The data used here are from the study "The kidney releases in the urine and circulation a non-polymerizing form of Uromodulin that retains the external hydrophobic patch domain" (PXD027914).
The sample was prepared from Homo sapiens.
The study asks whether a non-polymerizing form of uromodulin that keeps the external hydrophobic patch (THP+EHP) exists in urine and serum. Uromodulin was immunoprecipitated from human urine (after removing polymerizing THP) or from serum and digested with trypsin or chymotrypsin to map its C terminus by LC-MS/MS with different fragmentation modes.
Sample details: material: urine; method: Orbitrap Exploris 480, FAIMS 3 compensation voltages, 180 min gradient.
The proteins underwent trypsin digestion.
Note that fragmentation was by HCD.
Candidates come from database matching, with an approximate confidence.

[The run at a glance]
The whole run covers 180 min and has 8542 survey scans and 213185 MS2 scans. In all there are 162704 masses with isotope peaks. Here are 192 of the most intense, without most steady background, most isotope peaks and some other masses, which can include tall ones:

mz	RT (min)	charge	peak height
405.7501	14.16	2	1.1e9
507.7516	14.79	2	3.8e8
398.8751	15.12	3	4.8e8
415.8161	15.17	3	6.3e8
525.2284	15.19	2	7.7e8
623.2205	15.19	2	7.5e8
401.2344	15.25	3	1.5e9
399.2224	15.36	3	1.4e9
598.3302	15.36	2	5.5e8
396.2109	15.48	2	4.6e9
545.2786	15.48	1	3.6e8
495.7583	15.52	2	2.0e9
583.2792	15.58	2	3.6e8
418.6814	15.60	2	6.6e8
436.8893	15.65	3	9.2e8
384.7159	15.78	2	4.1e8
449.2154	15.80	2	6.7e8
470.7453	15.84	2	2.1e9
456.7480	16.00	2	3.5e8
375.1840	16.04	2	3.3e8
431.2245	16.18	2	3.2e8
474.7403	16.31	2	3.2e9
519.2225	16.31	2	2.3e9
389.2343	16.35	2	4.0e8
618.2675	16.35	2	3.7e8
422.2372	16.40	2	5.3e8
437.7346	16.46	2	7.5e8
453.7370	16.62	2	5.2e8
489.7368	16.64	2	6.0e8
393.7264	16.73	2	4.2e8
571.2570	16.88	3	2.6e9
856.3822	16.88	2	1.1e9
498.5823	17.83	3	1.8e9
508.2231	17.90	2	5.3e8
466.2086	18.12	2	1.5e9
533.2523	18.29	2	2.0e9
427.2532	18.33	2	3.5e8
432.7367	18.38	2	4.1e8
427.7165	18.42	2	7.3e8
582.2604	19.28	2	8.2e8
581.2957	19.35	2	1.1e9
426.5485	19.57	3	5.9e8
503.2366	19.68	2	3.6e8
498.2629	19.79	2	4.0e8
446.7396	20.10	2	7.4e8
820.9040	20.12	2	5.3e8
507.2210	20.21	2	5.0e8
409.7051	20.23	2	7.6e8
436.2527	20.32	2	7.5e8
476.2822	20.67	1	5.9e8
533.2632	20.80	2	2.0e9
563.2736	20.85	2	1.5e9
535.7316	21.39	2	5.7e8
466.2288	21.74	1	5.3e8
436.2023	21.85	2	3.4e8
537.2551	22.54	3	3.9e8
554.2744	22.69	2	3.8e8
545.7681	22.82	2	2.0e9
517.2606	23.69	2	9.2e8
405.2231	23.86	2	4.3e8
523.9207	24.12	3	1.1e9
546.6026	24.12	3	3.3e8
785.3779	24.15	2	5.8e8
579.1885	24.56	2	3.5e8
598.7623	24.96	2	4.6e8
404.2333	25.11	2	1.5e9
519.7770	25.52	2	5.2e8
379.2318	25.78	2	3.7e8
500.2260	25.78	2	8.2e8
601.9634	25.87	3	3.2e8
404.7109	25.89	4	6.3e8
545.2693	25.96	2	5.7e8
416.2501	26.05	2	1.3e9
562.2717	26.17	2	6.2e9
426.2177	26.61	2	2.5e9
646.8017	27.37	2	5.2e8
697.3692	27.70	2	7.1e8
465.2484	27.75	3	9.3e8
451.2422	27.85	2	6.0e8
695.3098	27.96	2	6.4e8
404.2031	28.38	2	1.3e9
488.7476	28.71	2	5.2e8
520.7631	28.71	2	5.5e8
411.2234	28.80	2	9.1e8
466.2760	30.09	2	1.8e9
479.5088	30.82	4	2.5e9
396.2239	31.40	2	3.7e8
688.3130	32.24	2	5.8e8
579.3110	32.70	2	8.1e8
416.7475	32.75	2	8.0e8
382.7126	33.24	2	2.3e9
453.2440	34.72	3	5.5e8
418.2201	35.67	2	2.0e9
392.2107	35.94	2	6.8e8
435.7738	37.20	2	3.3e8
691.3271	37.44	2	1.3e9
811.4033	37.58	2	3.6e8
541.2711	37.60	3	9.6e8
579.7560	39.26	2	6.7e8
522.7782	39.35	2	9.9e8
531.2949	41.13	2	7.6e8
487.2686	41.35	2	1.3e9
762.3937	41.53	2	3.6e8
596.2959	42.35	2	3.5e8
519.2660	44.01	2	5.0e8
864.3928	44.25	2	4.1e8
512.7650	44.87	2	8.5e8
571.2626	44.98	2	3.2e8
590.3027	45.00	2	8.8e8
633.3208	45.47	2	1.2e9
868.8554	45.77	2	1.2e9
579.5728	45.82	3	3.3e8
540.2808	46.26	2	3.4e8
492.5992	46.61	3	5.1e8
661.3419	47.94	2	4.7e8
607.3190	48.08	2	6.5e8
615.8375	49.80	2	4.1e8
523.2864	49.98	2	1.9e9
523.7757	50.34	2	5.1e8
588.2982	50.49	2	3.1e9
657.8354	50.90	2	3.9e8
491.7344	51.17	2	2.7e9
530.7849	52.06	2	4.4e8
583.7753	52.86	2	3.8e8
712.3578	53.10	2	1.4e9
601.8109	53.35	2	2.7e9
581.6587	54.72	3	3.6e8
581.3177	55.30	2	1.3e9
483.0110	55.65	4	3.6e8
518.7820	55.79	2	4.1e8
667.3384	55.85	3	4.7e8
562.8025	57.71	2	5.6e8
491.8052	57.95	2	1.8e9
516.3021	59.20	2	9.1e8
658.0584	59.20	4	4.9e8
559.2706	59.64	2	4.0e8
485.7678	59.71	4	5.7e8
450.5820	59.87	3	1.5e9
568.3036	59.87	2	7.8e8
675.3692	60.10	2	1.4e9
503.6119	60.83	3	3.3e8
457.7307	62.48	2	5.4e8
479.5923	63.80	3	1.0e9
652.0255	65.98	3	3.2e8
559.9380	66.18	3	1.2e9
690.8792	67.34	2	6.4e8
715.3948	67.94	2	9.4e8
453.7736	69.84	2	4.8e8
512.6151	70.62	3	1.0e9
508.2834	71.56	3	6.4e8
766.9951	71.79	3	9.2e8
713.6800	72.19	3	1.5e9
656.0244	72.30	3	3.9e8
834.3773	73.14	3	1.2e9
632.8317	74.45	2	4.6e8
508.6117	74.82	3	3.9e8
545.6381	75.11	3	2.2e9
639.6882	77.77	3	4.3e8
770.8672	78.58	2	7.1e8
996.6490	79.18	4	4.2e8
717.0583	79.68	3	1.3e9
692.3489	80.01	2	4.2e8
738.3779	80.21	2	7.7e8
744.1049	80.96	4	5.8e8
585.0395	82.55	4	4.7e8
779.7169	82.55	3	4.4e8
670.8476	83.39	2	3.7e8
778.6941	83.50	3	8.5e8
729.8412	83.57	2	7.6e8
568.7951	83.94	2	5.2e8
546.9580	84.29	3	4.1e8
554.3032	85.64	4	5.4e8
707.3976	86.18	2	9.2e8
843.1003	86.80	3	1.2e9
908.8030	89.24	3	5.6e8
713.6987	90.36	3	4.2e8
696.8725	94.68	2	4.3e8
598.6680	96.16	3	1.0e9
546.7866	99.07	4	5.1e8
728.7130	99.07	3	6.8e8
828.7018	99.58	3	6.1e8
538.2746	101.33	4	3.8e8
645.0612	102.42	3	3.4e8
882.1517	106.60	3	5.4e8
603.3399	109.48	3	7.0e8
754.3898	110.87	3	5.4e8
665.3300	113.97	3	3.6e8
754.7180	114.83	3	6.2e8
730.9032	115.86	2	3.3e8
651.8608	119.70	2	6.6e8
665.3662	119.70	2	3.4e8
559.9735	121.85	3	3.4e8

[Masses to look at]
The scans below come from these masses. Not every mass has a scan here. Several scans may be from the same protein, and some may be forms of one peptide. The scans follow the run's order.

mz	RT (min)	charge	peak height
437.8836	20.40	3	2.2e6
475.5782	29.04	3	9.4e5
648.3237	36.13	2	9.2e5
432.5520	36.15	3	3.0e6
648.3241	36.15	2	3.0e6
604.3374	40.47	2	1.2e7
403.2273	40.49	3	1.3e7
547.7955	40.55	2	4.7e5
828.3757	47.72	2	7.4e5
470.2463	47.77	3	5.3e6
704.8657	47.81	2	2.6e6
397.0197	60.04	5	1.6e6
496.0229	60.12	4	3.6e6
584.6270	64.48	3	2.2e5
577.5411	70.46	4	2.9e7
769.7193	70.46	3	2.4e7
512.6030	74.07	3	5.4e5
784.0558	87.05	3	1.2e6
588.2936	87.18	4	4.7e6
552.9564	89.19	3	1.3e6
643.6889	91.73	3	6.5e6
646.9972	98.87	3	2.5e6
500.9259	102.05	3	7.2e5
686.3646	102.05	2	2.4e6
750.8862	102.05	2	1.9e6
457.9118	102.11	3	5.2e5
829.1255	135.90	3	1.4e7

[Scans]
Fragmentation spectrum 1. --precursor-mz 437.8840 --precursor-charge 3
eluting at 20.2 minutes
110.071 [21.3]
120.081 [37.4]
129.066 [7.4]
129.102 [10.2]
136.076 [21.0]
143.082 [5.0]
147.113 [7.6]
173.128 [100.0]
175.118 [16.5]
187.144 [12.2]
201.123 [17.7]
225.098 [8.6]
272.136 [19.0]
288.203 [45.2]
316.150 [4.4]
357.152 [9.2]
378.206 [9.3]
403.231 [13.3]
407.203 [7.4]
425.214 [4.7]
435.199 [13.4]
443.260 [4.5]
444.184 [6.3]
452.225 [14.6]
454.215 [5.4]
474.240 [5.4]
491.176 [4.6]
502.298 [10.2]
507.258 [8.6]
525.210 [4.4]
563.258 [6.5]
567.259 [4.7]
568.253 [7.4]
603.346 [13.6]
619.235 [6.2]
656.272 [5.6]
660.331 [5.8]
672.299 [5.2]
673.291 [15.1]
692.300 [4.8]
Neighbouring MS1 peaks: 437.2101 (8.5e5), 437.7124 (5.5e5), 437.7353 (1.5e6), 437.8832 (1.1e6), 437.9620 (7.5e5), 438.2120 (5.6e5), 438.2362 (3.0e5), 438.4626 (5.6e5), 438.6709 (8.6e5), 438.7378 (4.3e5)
Candidates:
  RDYQELM(+15.99)NVK	85%
Source protein: Keratin, type II cytoskeletal 2 epidermal (KRT2, P35908) (or a close relative), a common contaminant
Peak identities: y1 = 147.113, y4 = 507.258, b2 = 272.136, b3 = 435.199, b4 = 563.258, b5 = 692.300, y1-H2O = 129.102, y4-CH4SO = 443.260, a3 = 407.203, imm(Y) = 136.076

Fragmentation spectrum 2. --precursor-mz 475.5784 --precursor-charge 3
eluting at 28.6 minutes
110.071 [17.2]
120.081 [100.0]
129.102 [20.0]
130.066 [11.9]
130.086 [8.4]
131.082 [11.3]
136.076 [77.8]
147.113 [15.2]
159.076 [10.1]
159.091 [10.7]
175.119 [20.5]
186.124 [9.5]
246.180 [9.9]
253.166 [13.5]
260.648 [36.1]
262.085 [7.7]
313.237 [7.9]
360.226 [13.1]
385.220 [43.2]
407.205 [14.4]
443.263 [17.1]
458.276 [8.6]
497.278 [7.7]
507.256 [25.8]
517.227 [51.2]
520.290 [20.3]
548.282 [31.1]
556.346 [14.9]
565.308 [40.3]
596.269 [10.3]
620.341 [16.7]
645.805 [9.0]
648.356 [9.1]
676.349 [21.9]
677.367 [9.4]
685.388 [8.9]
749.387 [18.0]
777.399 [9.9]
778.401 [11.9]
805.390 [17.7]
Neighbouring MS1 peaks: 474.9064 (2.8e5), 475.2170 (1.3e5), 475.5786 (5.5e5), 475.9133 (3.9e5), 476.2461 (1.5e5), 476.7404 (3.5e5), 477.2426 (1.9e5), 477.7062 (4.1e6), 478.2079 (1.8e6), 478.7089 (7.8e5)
Against scan 1, this peptide measures about 113.08 Da heavier. Recurring here: that scan's y1 and y4. Shifted by that mass: scan 1's b2 to 385.220 (b3 here), b3 to 548.282 (b4 here), b4 to 676.349 (b5 here), b5 to 805.390 (b6 here).
Candidates:
  LRDYQELM(+15.99)NVK	99%
Source protein: Keratin, type II cytoskeletal 2 epidermal (KRT2, P35908) (or a close relative), a common contaminant
Peak identities: y1 = 147.113, y2 = 246.180, y3 = 360.226, y4 = 507.256, y5 = 620.341, y6 = 749.387, b3 = 385.220, b4 = 548.282, b5 = 676.349, b6 = 805.390, y1-H2O = 129.102, y1-NH3 = 130.086, y4-CH4SO = 443.263, y5-CH4SO = 556.346, y6-CH4SO = 685.388, b2-NH3 = 253.166, a4 = 520.290, imm(Y) = 136.076

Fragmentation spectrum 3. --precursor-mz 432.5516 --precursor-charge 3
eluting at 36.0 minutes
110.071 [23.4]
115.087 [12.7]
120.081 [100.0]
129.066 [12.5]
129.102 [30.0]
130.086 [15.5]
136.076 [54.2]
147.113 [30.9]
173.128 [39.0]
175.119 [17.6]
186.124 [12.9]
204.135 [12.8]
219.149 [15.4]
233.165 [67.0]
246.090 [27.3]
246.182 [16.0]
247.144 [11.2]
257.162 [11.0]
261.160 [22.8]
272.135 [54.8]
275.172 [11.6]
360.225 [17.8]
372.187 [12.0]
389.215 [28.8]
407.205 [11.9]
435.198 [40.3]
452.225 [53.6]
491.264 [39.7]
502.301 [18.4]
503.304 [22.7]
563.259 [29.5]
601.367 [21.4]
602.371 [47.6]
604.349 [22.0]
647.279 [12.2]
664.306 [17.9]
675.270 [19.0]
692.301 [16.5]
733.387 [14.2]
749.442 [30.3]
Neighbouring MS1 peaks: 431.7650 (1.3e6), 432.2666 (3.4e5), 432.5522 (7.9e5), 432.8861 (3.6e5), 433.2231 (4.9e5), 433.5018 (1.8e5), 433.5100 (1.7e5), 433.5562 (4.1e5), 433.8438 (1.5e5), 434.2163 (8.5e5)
Compared with scan 1, this peptide measures about 16.00 Da lighter. Shared peaks include that scan's b2, b3, b4, b5 and y1. Moved by the same mass: that scan's y4 to 491.264.
Candidates:
  RDYQELMNVK	99%
Source protein: Keratin, type II cytoskeletal 2 epidermal (KRT2, P35908) (or a close relative), a common contaminant
Peak identities: y1 = 147.113, y2 = 246.182, y3 = 360.225, y4 = 491.264, y5 = 604.349, y6 = 733.387, b2 = 272.135, b3 = 435.198, b4 = 563.259, b5 = 692.301, y1-H2O = 129.102, y1-NH3 = 130.086, b5-NH3 = 675.270, a3 = 407.205, a5 = 664.306, imm(Y) = 136.076

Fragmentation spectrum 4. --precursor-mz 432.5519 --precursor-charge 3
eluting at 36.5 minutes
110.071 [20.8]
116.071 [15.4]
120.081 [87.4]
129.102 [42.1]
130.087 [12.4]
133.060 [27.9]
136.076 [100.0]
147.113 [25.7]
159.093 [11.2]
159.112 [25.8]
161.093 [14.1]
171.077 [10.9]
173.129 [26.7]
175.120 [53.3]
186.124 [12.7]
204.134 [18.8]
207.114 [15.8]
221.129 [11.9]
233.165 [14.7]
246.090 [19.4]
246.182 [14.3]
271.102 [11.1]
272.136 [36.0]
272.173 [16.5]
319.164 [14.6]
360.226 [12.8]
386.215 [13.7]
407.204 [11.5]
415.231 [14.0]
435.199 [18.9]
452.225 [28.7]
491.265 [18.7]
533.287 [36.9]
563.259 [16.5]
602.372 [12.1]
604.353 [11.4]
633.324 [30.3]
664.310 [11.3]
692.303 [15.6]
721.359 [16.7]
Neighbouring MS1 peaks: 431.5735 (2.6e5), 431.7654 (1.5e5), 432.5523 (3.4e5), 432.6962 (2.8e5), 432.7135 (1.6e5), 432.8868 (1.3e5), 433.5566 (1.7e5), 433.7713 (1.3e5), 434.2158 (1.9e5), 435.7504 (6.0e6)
Same precursor as scan 3. Recurring here: that scan's b3, b4, b5, y1, y2, y3, y4 and y5.
Candidates:
  RDYQELMNVK	99%
Source protein: Keratin, type II cytoskeletal 2 epidermal (KRT2, P35908) (or a close relative), a common contaminant
Peak identities: y1 = 147.113, y2 = 246.182, y3 = 360.226, y4 = 491.265, y5 = 604.353, b2 = 272.136, b3 = 435.199, b4 = 563.259, b5 = 692.303, y1-H2O = 129.102, y1-NH3 = 130.087, a3 = 407.204, a5 = 664.310, imm(Y) = 136.076

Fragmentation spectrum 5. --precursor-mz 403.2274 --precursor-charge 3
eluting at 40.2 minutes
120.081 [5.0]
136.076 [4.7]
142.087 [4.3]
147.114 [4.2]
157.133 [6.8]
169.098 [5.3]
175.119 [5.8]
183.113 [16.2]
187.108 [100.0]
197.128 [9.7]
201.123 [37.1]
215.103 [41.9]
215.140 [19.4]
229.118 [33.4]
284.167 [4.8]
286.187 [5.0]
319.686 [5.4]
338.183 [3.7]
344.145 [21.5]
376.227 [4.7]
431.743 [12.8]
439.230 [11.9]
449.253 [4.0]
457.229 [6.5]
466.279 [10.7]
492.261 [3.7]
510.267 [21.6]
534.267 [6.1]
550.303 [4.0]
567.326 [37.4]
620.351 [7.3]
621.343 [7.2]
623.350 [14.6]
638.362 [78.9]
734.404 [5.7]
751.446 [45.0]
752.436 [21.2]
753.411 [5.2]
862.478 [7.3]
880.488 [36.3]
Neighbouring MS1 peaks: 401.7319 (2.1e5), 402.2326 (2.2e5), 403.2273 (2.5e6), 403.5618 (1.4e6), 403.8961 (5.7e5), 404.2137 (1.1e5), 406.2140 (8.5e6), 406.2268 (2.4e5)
Candidates:
  LDVEIATYRK	99%
Source protein: Keratin, type II cytoskeletal 2 epidermal (KRT2, P35908) (or a close relative), a common contaminant
Peak identities: y1 = 147.114, y3 = 466.279, y4 = 567.326, y4 2+ = 284.167, y5 = 638.362, y5 2+ = 319.686, y6 = 751.446, y6 2+ = 376.227, y7 = 880.488, b2 = 229.118, b4 = 457.229, y2-NH3 = 286.187, y3-NH3 = 449.253, y4-NH3 = 550.303, y5-H2O = 620.351, y5-NH3 = 621.343, y7-H2O = 862.478, y7-H2O 2+ = 431.743, a2 = 201.123, internal DV-CO = 187.108, internal DV = 215.103, internal DVE = 344.145, internal ATYR = 492.261, imm(Y) = 136.076

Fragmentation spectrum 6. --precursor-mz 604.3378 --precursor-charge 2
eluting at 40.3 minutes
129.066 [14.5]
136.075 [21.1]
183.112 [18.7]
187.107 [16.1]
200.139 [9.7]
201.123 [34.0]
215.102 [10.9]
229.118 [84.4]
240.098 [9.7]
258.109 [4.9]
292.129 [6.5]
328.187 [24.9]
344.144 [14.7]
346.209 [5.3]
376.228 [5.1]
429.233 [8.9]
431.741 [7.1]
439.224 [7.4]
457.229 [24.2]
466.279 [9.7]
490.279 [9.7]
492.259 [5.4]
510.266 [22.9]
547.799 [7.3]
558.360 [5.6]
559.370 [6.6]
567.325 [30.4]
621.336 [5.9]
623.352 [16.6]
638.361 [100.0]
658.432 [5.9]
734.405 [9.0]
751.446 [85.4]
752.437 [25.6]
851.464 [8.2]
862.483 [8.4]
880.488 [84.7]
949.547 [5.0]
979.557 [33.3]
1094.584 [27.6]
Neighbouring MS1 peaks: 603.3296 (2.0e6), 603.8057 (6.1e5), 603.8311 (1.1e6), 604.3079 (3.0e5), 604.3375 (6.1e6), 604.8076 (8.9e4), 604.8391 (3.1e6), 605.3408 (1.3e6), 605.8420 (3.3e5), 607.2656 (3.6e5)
The same neutral mass as scan 5, at another charge and at about the same time. Recurring here: that scan's b2, b4, y3, y4, y5, y6, y6 2+ and y7.
Candidates:
  LDVEIATYRK	99%
Source protein: Keratin, type II cytoskeletal 2 epidermal (KRT2, P35908) (or a close relative), a common contaminant
Peak identities: y3 = 466.279, y4 = 567.325, y5 = 638.361, y6 = 751.446, y6 2+ = 376.228, y7 = 880.488, y8 = 979.557, y8 2+ = 490.279, y9 = 1094.584, y9 2+ = 547.799, b2 = 229.118, b3 = 328.187, b4 = 457.229, y5-NH3 = 621.336, y7-H2O = 862.483, y7-H2O 2+ = 431.741, a2 = 201.123, a4 = 429.233, internal DV-CO = 187.107, internal DV = 215.102, internal DVE = 344.144, internal ATYR = 492.259, imm(Y) = 136.075

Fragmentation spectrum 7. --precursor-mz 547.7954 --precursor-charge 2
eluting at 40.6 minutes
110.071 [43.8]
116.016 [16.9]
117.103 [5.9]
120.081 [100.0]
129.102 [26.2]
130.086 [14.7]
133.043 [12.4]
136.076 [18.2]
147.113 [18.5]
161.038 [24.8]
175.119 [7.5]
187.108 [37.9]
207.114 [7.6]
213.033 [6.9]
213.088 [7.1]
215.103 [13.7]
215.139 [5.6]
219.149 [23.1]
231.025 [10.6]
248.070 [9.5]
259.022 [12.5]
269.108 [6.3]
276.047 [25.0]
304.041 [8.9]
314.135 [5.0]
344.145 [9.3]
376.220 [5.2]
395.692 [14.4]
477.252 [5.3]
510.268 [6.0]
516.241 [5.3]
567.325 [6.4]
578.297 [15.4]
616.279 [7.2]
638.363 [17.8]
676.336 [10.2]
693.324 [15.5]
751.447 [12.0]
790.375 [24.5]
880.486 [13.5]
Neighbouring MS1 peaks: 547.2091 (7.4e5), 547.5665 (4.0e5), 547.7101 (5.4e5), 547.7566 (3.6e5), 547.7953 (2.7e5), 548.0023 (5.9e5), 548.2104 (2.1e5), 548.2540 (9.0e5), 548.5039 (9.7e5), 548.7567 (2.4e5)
Relative to scan 5, this peptide measures about 113.08 Da lighter. Recurring here: that scan's y1, y4, y5, y6, y6 2+ and y7. Moved by the same mass: that scan's b4 to 344.145 (b3 here).
Candidates:
  DVEIATYRK	99%
Source protein: Keratin, type II cytoskeletal 2 epidermal (KRT2, P35908) (or a close relative), a common contaminant
Peak identities: y1 = 147.113, y4 = 567.325, y5 = 638.363, y6 = 751.447, y6 2+ = 376.220, y7 = 880.486, b2 = 215.103, b3 = 344.145, y1-H2O = 129.102, y1-NH3 = 130.086, a2 = 187.108, imm(Y) = 136.076

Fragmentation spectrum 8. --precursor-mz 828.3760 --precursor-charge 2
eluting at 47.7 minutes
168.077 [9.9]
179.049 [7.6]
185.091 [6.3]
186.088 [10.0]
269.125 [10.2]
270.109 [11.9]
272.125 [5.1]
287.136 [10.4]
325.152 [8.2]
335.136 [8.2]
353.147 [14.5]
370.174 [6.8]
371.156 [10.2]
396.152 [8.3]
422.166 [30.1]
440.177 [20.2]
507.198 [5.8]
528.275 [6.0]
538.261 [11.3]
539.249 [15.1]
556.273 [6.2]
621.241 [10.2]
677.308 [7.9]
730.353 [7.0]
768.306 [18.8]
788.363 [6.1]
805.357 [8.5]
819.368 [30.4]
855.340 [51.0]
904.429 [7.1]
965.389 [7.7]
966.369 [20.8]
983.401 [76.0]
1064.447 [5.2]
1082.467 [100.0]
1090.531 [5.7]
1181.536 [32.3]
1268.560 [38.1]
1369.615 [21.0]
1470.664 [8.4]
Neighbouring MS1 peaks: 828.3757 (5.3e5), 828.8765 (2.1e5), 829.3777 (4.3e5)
Candidates:
  QGTTSVVQSFNRGDC(+57.02)	99%
Peak identities: y1 = 179.049, y4 = 507.198, y5 = 621.241, y6 = 768.306, y7 = 855.340, y8 = 983.401, y9 = 1082.467, y10 = 1181.536, y11 = 1268.560, y12 = 1369.615, y13 = 1470.664, b2 = 186.088, b3 = 287.136, y8-H2O = 965.389, y8-NH3 = 966.369, y9-H2O = 1064.447, b2-H2O = 168.077, b3-H2O = 269.125, b3-NH3 = 270.109, b4-H2O = 370.174, b4-NH3 = 371.156, b6-H2O = 556.273, b14-H2O 2+ = 730.353, p-H2O 2+ = 819.368

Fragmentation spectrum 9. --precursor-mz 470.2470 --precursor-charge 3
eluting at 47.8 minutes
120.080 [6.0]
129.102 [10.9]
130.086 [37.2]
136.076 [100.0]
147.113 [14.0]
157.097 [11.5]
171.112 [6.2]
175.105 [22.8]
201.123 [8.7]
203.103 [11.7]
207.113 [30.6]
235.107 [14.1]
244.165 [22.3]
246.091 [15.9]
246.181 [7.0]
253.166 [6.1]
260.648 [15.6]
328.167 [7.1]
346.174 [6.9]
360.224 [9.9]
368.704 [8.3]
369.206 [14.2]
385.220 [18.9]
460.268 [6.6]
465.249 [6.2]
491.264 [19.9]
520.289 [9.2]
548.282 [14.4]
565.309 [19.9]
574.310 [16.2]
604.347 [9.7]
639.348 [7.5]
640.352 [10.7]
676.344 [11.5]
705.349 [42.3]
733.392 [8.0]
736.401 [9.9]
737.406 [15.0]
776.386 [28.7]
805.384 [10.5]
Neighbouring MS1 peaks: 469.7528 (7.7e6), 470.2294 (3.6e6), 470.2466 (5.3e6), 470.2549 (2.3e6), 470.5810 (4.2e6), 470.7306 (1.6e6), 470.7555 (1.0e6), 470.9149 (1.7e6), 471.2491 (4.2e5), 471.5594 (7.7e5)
Against scan 2, this peptide measures about 15.99 Da lighter. Recurring here: that scan's b3, b4, b5, b6, y1, y2 and y3. Shifted by that mass: scan 2's y4 to 491.264, y5 to 604.347, y6 to 733.392.
Candidates:
  LRDYQELMNVK	99%
Source protein: Keratin, type II cytoskeletal 2 epidermal (KRT2, P35908) (or a close relative), a common contaminant
Peak identities: y1 = 147.113, y2 = 246.181, y3 = 360.224, y4 = 491.264, y5 = 604.347, y6 = 733.392, b3 = 385.220, b4 = 548.282, b5 = 676.344, b6 = 805.384, y1-H2O = 129.102, y1-NH3 = 130.086, b2-NH3 = 253.166, a4 = 520.289, internal MN = 246.091, imm(Y) = 136.076

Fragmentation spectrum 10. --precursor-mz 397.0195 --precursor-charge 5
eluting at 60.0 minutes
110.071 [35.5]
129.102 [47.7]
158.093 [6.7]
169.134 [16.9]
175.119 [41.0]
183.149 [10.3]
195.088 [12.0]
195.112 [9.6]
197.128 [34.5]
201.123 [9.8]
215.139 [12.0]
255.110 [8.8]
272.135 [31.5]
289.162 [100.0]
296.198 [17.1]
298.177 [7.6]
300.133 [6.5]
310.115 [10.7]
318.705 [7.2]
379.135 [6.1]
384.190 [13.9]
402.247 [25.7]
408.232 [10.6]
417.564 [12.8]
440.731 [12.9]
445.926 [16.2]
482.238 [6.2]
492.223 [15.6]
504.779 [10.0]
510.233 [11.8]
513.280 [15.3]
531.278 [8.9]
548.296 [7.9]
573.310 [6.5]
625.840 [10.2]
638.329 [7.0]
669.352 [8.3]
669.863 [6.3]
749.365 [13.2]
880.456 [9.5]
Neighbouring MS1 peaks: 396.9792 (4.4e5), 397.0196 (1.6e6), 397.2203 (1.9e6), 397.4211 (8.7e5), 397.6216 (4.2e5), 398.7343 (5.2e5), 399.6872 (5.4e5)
Candidates:
  HGDSLKEIKIEISELNR	99%
Source protein: Keratin, type II cytoskeletal 2 epidermal (KRT2, P35908) (or a close relative), a common contaminant
Peak identities: y1 = 175.119, y2 = 289.162, y3 = 402.247, b2 = 195.088, b3 = 310.115, b5 = 510.233, b6 = 638.329, b7 2+ = 384.190, b8 = 880.456, b8 2+ = 440.731, b9 2+ = 504.779, b11 2+ = 625.840, b11 3+ = 417.564, y1-NH3 = 158.093, y2-NH3 = 272.135, y4-H2O = 513.280, b4-H2O = 379.135, b5-H2O = 492.223, b7-H2O = 749.365, a5 = 482.238, internal SL = 201.123, imm(H) = 110.071

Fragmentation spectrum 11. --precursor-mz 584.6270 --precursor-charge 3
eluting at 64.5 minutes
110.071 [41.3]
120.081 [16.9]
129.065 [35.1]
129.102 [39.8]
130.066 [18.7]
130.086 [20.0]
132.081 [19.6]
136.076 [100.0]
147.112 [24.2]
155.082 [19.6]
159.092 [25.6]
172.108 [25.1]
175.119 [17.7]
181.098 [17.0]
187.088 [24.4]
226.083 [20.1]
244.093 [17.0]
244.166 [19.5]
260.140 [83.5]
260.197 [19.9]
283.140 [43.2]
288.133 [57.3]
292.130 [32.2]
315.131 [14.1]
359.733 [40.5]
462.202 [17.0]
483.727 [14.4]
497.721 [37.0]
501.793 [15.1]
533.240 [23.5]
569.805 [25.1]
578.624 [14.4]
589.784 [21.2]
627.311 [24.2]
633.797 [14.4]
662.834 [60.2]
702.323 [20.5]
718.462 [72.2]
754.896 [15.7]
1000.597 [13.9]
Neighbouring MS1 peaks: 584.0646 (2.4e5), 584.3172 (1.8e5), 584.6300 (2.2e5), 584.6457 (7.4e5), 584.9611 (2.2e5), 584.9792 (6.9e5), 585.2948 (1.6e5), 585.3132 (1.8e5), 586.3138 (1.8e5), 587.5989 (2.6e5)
Candidates:
  QDAIADAEQRGEHALK	90%
Source protein: Keratin, type II cytoskeletal 2 epidermal (KRT2, P35908) (or a close relative), a common contaminant
Peak identities: y1 = 147.112, y2 = 260.197, y10 2+ = 569.805, y11 2+ = 627.311, y12 2+ = 662.834, y14 2+ = 754.896, b2 = 244.093, b3 = 315.131, y1-H2O = 129.102, y1-NH3 = 130.086, b2-H2O = 226.083, b12-H2O 2+ = 633.797, b13-H2O 2+ = 702.323, p-H2O 3+ = 578.624, imm(H) = 110.071

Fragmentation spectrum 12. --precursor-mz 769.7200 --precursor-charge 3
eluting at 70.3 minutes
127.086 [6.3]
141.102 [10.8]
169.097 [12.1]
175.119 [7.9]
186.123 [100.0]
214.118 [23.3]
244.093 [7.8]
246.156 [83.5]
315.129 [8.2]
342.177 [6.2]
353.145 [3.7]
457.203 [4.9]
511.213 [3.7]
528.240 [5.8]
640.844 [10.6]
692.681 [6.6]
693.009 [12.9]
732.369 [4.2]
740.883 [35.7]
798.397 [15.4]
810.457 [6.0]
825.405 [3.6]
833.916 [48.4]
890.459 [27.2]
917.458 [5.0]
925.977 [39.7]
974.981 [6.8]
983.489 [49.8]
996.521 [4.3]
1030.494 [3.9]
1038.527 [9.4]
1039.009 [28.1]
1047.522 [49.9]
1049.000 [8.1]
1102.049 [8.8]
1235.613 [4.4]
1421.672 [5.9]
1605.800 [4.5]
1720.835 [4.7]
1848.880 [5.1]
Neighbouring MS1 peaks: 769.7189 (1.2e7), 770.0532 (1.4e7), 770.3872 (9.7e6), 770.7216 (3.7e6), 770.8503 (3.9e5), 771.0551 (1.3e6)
Candidates:
  NVQDAIADAEQRGEHALKDAR	99%
Source protein: Keratin, type II cytoskeletal 2 epidermal (KRT2, P35908) (or a close relative), a common contaminant
Peak identities: y1 = 175.119, y2 = 246.156, y7 = 810.457, y9 = 996.521, y11 2+ = 640.844, y13 2+ = 740.883, y14 2+ = 798.397, y15 2+ = 833.916, y16 2+ = 890.459, y17 2+ = 925.977, y18 2+ = 983.489, y19 2+ = 1047.522, b2 = 214.118, b3 = 342.177, b4 = 457.203, b5 = 528.240, y13-NH3 2+ = 732.369, y15-NH3 2+ = 825.405, y17-NH3 2+ = 917.458, y18-NH3 2+ = 974.981, y19-NH3 2+ = 1039.009, b5-NH3 = 511.213, a2 = 186.123, internal QD = 244.093, internal QDA = 315.129

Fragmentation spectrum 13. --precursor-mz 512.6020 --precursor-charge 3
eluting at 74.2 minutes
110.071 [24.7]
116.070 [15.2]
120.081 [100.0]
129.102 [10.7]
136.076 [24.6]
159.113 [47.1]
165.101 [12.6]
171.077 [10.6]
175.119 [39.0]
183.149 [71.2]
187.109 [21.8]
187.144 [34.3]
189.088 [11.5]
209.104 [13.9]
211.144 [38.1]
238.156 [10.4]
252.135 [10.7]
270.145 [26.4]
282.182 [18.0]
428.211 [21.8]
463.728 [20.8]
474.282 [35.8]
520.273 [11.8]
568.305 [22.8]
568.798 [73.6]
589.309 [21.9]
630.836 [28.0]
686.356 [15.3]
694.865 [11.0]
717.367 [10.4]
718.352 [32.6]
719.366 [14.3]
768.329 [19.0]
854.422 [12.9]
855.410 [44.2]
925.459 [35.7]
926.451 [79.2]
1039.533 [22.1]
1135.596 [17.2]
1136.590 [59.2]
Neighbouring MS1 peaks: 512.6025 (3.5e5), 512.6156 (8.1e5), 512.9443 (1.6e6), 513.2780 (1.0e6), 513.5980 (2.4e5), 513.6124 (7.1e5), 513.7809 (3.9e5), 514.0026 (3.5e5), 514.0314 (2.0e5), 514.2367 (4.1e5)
Candidates: no peptide assigned

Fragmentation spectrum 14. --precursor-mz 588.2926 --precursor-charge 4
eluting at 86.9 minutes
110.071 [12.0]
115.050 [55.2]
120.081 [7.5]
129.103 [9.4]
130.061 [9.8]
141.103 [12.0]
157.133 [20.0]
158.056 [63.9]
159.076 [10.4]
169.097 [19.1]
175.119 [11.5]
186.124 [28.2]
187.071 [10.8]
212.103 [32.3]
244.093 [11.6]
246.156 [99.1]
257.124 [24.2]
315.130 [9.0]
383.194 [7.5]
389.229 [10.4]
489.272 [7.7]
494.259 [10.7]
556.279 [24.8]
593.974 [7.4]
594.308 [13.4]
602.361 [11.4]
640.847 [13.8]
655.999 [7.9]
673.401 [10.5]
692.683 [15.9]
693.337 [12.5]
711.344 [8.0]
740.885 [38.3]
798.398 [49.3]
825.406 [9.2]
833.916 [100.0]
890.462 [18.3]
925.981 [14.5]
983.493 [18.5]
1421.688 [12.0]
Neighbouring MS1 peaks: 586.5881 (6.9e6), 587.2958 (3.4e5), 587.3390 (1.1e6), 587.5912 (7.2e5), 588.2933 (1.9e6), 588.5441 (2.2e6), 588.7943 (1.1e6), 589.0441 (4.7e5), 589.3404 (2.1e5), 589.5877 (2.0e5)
Compared with scan 12, the neutral mass is about 43.00 Da heavier. Recurring here: that scan's y2, y11 2+, y13 2+, y14 2+, y15 2+, y16 2+, y17 2+ and y18 2+. Moved by the same mass: that scan's b2 to 257.124.
Candidates:
  (+43.01)-NVQDAIADAEQRGEHALKDAR	85%
Source protein: Keratin, type II cytoskeletal 2 epidermal (KRT2, P35908) (or a close relative), a common contaminant
Peak identities: y1 = 175.119, y2 = 246.156, y4 = 489.272, y5 = 602.361, y6 = 673.401, y11 2+ = 640.847, y13 2+ = 740.885, y13 3+ = 494.259, y14 2+ = 798.398, y15 2+ = 833.916, y15 3+ = 556.279, y16 2+ = 890.462, y16 3+ = 593.974, y17 2+ = 925.981, y18 2+ = 983.493, y18 3+ = 655.999, b1 = 158.056, b2 = 257.124, y15-NH3 2+ = 825.406, a1 = 130.061, internal DA-CO = 159.076, internal DA = 187.071, internal QD = 244.093, internal QDA = 315.130, imm(H) = 110.071, y16 3+ isotope = 594.308

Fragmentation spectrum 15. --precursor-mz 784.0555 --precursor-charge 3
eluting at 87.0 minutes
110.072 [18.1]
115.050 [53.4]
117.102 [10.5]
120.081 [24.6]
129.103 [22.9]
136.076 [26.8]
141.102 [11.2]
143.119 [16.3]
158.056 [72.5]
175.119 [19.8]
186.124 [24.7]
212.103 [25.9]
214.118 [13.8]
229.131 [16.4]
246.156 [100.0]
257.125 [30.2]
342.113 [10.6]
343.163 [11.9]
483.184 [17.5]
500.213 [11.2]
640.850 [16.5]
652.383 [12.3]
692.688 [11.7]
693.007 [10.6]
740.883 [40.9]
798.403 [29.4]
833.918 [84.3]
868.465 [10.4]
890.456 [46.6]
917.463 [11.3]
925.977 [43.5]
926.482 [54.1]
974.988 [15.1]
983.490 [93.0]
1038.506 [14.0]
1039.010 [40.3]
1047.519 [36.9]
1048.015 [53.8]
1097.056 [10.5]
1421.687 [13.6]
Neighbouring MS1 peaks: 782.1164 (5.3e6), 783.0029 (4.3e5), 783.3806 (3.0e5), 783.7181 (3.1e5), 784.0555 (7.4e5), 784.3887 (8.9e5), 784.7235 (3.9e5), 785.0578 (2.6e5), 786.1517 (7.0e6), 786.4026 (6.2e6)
Same neutral mass as scan 14, in a different charge state and at about the same time. Recurring here: scan 14's y2, y11 2+, y13 2+, y14 2+, y15 2+, y16 2+, y17 2+ and y18 2+.
Candidates:
  (+43.01)-NVQDAIADAEQRGEHALKDAR	80%
Source protein: Keratin, type II cytoskeletal 2 epidermal (KRT2, P35908) (or a close relative), a common contaminant, if the peptide is right
Peak identities: y1 = 175.119, y2 = 246.156, y11 2+ = 640.850, y13 2+ = 740.883, y14 2+ = 798.403, y15 2+ = 833.918, y16 2+ = 890.456, y17 2+ = 925.977, y18 2+ = 983.490, y19 2+ = 1047.519, y20 2+ = 1097.056, b1 = 158.056, b2 = 257.125, b4 = 500.213, y17-NH3 2+ = 917.463, y18-NH3 2+ = 974.988, y19-H2O 2+ = 1038.506, y19-NH3 2+ = 1039.010, b4-NH3 = 483.184, a2 = 229.131, internal VQD = 343.163, imm(H) = 110.072, y17 2+ isotope = 926.482, y19 2+ isotope = 1048.015

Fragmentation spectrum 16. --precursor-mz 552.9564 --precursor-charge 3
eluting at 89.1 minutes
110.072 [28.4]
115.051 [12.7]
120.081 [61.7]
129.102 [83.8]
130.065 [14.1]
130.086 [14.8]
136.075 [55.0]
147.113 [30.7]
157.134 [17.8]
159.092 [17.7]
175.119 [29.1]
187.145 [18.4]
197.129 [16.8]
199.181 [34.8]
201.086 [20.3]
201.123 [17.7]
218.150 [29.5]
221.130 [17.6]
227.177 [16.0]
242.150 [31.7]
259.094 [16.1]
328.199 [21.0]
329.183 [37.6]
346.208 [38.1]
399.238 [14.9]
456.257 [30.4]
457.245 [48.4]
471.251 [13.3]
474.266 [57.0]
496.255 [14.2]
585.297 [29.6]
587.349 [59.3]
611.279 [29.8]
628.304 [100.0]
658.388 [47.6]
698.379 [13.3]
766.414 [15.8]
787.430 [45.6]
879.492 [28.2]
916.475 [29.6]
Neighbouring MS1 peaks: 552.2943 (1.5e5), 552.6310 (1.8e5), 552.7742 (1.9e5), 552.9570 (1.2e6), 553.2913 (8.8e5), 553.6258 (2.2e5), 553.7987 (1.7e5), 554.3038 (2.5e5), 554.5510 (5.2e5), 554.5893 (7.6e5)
Candidates:
  (+43.01)-NKLNDLEEALQQAK	90%
Source protein: Keratin, type II cytoskeletal 2 epidermal (KRT2, P35908) (or a close relative), a common contaminant
Peak identities: y1 = 147.113, y2 = 218.150, y3 = 346.208, y4 = 474.266, y5 = 587.349, y6 = 658.388, y7 = 787.430, y8 = 916.475, b3 = 399.238, b5 = 628.304, y1-H2O = 129.102, y1-NH3 = 130.086, y2-NH3 = 201.123, y3-H2O = 328.199, y3-NH3 = 329.183, y4-H2O = 456.257, y4-NH3 = 457.245, b4-NH3 = 496.255, b5-NH3 = 611.279, internal EA = 201.086, internal LQ = 242.150, internal EE = 259.094

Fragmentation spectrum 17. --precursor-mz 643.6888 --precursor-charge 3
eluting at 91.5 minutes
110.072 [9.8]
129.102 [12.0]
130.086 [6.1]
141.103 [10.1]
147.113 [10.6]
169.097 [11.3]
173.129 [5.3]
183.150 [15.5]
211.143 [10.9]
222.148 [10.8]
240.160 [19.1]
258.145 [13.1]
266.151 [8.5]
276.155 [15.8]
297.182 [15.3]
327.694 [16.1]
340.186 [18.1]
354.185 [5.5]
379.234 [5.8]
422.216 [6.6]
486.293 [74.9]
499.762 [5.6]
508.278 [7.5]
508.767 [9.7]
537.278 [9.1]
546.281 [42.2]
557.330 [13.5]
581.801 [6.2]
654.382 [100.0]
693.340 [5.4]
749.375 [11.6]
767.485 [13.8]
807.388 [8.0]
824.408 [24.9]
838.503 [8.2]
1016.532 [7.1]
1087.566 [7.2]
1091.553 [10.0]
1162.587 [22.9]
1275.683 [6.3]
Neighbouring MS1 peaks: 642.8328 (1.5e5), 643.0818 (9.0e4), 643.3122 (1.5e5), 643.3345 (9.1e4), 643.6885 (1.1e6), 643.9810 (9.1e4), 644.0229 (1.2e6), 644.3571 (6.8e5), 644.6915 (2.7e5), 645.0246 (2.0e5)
Candidates:
  FQKLHLAC(+57.02)GSERLTLR	90%
Source protein: Low-density lipoprotein receptor-related protein 10 (LRP10, Q7Z4F1)
Peak identities: y9 = 1091.553, y9 2+ = 546.281, y10 = 1162.587, y10 2+ = 581.801, y11 = 1275.683, b5 = 654.382, b5 2+ = 327.694, b7 = 838.503, b8 2+ = 499.762, y9-H2O 2+ = 537.278, imm(H) = 110.072

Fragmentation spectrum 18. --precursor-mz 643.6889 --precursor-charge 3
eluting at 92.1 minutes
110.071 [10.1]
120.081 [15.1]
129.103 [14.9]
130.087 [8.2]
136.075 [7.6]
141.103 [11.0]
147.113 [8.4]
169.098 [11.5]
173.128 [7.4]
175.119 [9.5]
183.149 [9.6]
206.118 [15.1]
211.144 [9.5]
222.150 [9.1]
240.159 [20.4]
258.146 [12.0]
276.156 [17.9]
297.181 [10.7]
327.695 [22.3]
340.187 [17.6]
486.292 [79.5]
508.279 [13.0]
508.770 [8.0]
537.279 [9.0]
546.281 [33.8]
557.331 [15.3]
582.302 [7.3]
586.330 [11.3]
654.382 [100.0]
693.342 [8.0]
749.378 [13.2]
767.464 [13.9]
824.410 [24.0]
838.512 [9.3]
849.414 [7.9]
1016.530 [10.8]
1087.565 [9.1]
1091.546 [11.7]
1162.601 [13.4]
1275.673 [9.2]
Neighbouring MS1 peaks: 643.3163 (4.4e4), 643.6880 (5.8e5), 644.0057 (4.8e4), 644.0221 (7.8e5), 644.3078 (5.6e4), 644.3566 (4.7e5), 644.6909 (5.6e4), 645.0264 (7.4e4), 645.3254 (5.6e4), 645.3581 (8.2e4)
Same precursor as scan 17. Recurring here: that scan's b5, b5 2+, y9, y9 2+, y10 and y11.
Candidates:
  FQKLHLAC(+57.02)GSERLTLR	90%
Source protein: Low-density lipoprotein receptor-related protein 10 (LRP10, Q7Z4F1)
Peak identities: y1 = 175.119, y9 = 1091.546, y9 2+ = 546.281, y10 = 1162.601, y11 = 1275.673, b5 = 654.382, b5 2+ = 327.695, b6 = 767.464, y9-H2O 2+ = 537.279, imm(H) = 110.071, imm(F) = 120.081

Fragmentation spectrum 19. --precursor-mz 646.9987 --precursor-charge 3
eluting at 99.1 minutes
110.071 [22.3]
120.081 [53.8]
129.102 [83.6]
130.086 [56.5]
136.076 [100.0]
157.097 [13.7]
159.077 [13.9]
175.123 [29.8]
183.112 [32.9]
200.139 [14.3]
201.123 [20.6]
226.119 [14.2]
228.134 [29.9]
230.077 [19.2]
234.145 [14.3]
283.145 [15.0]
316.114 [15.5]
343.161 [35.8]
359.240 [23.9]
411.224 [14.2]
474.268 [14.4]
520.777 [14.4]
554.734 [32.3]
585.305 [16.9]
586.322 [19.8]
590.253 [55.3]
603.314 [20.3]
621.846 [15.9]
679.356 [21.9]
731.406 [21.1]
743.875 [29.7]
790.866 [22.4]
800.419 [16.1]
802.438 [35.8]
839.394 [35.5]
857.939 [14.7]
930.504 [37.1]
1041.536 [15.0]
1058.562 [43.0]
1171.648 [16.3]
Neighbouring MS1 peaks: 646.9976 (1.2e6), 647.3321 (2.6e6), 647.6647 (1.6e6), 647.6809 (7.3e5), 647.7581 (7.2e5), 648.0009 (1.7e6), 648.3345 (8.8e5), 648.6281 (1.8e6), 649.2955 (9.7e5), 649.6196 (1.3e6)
Candidates: no reliable match

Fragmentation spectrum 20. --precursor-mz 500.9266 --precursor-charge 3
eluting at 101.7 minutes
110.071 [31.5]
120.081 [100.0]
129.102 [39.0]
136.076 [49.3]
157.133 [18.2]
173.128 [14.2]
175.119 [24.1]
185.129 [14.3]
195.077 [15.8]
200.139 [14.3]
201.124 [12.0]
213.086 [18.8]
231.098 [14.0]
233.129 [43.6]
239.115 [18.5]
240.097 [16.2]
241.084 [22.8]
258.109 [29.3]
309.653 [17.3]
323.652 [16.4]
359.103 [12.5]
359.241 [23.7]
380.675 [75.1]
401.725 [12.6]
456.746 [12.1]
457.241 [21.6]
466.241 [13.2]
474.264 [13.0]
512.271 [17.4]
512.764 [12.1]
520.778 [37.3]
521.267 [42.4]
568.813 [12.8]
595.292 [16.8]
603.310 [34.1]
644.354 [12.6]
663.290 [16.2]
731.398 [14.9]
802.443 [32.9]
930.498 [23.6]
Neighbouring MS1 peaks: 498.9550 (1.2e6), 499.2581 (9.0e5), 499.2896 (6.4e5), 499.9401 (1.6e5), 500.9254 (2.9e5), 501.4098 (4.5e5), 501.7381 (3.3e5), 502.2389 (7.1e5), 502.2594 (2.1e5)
Candidates:
  EEALQQAKEDLAR	99%
Source protein: Keratin, type II cytoskeletal 2 epidermal (KRT2, P35908) (or a close relative), a common contaminant
Peak identities: y1 = 175.119, y3 = 359.241, y4 = 474.264, y5 = 603.310, y7 = 802.443, y7 2+ = 401.725, y8 = 930.498, y4-NH3 = 457.241, y8-H2O 2+ = 456.746, y9-H2O 2+ = 520.778, y9-NH3 2+ = 521.267, b2-H2O = 241.084, a2 = 231.098

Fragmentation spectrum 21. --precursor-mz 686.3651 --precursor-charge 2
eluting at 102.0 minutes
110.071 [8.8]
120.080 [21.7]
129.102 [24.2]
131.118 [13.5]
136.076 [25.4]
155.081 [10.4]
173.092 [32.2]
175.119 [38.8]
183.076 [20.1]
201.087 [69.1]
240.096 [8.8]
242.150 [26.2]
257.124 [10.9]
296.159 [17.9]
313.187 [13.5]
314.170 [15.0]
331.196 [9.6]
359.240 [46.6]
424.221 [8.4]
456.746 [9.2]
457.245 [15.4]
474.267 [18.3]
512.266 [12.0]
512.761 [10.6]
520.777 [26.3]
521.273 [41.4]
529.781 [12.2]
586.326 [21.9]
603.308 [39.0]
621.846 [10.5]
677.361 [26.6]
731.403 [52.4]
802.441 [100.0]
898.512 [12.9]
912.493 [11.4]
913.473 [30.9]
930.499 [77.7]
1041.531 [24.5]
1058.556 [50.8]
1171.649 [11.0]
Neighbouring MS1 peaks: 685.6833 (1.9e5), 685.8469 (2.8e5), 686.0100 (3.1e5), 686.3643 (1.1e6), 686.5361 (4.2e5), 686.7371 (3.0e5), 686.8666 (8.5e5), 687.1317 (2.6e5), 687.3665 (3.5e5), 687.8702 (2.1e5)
Against scan 20, the neutral mass is about 129.04 Da lighter. The two peak together, so the shorter may have broken off the longer in the ion source. Recurring here: scan 20's y1, y3, y4, y5, y7 and y8.
Candidates:
  EALQQAKEDLAR	99%
Source protein: Keratin, type II cytoskeletal 2 epidermal (KRT2, P35908) (or a close relative), a common contaminant
Peak identities: y1 = 175.119, y3 = 359.240, y4 = 474.267, y5 = 603.308, y6 = 731.403, y7 = 802.441, y8 = 930.499, y9 = 1058.556, y9 2+ = 529.781, y10 = 1171.649, y10 2+ = 586.326, y11 2+ = 621.846, b2 = 201.087, b3 = 314.170, y8-H2O = 912.493, y8-NH3 = 913.473, y8-H2O 2+ = 456.746, y9-NH3 = 1041.531, y9-H2O 2+ = 520.777, y9-NH3 2+ = 521.273, b2-H2O = 183.076, b3-H2O = 296.159, b4-H2O = 424.221, a2 = 173.092, p-H2O 2+ = 677.361, internal LQ = 242.150, internal QQ = 257.124, internal ALQ = 313.187

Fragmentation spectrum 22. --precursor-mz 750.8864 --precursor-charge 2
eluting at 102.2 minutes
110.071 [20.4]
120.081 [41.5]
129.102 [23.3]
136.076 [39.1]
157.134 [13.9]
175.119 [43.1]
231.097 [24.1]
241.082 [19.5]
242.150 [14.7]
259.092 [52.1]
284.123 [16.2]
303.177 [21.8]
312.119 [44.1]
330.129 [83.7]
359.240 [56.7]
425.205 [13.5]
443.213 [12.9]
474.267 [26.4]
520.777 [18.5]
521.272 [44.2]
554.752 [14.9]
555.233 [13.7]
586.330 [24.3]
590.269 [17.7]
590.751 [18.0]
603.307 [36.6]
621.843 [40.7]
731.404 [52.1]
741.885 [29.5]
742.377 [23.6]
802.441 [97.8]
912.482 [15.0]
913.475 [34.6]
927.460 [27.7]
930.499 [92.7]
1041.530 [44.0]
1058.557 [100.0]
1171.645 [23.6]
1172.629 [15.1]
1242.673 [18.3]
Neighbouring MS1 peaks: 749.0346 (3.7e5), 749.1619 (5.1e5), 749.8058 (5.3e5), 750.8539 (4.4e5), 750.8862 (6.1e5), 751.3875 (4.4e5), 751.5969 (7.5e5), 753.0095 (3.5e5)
Same neutral mass as scan 20, at another charge and at about the same time. The peaks in common include that scan's y1, y3, y4, y5, y7 and y8.
Candidates:
  EEALQQAKEDLAR	99%
Source protein: Keratin, type II cytoskeletal 2 epidermal (KRT2, P35908) (or a close relative), a common contaminant
Peak identities: y1 = 175.119, y3 = 359.240, y4 = 474.267, y5 = 603.307, y6 = 731.404, y7 = 802.441, y8 = 930.499, y9 = 1058.557, y10 = 1171.645, y10 2+ = 586.330, y11 = 1242.673, y11 2+ = 621.843, b2 = 259.092, b3 = 330.129, b4 = 443.213, y8-H2O = 912.482, y8-NH3 = 913.475, y9-NH3 = 1041.530, y9-H2O 2+ = 520.777, y9-NH3 2+ = 521.272, b2-H2O = 241.082, b3-H2O = 312.119, b4-H2O = 425.205, a2 = 231.097, p-H2O 2+ = 741.885, p-NH3 2+ = 742.377, internal LQ = 242.150

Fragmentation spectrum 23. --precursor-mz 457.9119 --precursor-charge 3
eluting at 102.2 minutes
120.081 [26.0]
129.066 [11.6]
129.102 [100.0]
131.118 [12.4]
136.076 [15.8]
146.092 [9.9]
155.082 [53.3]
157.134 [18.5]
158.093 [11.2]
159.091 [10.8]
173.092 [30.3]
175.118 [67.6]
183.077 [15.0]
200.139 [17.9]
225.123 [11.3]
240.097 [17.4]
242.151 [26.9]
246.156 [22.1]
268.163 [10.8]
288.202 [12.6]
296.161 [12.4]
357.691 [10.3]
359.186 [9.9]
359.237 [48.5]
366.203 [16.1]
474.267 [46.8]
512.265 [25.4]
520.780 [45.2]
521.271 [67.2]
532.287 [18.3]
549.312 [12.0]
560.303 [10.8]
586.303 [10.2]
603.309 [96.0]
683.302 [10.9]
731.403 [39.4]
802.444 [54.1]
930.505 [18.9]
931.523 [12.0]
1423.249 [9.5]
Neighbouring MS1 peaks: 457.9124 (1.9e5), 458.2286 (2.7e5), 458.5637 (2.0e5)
The same neutral mass as scan 21, in a different charge state and at about the same time. Shared peaks include that scan's y1, y3, y4, y5, y6, y7 and y8.
Candidates:
  EALQQAKEDLAR	99%
Source protein: Keratin, type II cytoskeletal 2 epidermal (KRT2, P35908) (or a close relative), a common contaminant
Peak identities: y1 = 175.118, y2 = 246.156, y3 = 359.237, y4 = 474.267, y5 = 603.309, y6 = 731.403, y6 2+ = 366.203, y7 = 802.444, y8 = 930.505, y1-NH3 = 158.093, y6-NH3 2+ = 357.691, y9-H2O 2+ = 520.780, y9-NH3 2+ = 521.271, b2-H2O = 183.077, b3-H2O = 296.161, a2 = 173.092, internal AK = 200.139, internal LQ = 242.151

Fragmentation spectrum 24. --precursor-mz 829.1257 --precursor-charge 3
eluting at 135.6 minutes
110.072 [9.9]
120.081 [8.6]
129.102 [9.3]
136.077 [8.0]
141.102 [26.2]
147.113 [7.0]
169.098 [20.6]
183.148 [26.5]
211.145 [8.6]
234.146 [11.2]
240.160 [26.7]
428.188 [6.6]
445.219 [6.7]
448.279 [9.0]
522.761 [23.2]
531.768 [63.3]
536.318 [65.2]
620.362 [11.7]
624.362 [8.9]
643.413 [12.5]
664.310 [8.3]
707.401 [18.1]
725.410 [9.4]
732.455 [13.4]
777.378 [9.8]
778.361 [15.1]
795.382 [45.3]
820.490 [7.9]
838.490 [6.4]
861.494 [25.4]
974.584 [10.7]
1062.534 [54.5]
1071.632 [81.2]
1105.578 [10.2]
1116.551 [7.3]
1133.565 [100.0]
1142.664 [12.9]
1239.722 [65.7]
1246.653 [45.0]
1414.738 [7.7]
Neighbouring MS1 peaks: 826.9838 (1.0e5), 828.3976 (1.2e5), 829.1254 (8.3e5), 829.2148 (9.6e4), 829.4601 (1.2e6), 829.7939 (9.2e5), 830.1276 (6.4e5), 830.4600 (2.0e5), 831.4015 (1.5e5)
Candidates: unknown

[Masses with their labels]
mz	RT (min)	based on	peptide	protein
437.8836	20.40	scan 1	RDYQELM(+15.99)NVK	KRT2 (or a close relative), a contaminant
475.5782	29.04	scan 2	LRDYQELM(+15.99)NVK	KRT2 (or a close relative), a contaminant
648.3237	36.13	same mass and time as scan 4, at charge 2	RDYQELMNVK	KRT2 (or a close relative), a contaminant
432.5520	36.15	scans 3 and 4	RDYQELMNVK	KRT2 (or a close relative), a contaminant
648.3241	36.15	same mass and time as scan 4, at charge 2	RDYQELMNVK	KRT2 (or a close relative), a contaminant
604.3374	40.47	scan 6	LDVEIATYRK	KRT2 (or a close relative), a contaminant
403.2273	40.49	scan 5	LDVEIATYRK	KRT2 (or a close relative), a contaminant
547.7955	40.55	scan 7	DVEIATYRK	KRT2 (or a close relative), a contaminant
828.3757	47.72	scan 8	QGTTSVVQSFNRGDC(+57.02)	-
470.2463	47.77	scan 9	LRDYQELMNVK	KRT2 (or a close relative), a contaminant
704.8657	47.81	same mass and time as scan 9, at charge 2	LRDYQELMNVK	KRT2 (or a close relative), a contaminant
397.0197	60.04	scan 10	HGDSLKEIKIEISELNR	KRT2 (or a close relative), a contaminant
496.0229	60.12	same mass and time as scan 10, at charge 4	HGDSLKEIKIEISELNR	KRT2 (or a close relative), a contaminant
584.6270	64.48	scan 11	QDAIADAEQRGEHALK	KRT2 (or a close relative), a contaminant
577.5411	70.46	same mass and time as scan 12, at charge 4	NVQDAIADAEQRGEHALKDAR	KRT2 (or a close relative), a contaminant
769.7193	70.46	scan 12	NVQDAIADAEQRGEHALKDAR	KRT2 (or a close relative), a contaminant
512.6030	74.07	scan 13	unlabelled	-
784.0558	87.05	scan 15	(+43.01)-NVQDAIADAEQRGEHALKDAR (uncertain)	KRT2 (or a close relative), a contaminant, if the peptide is right
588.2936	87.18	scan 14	(+43.01)-NVQDAIADAEQRGEHALKDAR	KRT2 (or a close relative), a contaminant
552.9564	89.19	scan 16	(+43.01)-NKLNDLEEALQQAK	KRT2 (or a close relative), a contaminant
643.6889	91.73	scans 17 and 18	FQKLHLAC(+57.02)GSERLTLR	LRP10
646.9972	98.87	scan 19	unlabelled	-
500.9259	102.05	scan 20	EEALQQAKEDLAR	KRT2 (or a close relative), a contaminant
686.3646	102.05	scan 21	EALQQAKEDLAR	KRT2 (or a close relative), a contaminant
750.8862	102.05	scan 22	EEALQQAKEDLAR	KRT2 (or a close relative), a contaminant
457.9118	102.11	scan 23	EALQQAKEDLAR	KRT2 (or a close relative), a contaminant
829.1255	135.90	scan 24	unlabelled	-

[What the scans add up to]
- Scans 1, 2, 3, 4, 5, 6, 7, 9, 10, 11, 12, 14, 16, 20, 21, 22 and 23: 10 peptides of Keratin, type II cytoskeletal 2 epidermal (KRT2, P35908), a common contaminant. These scans cover residues 385-401, 419-458, 460-470 and 473-482 of its 639 residues. 4 of the peptides could also come from a close relative. Scan 15 may belong here too.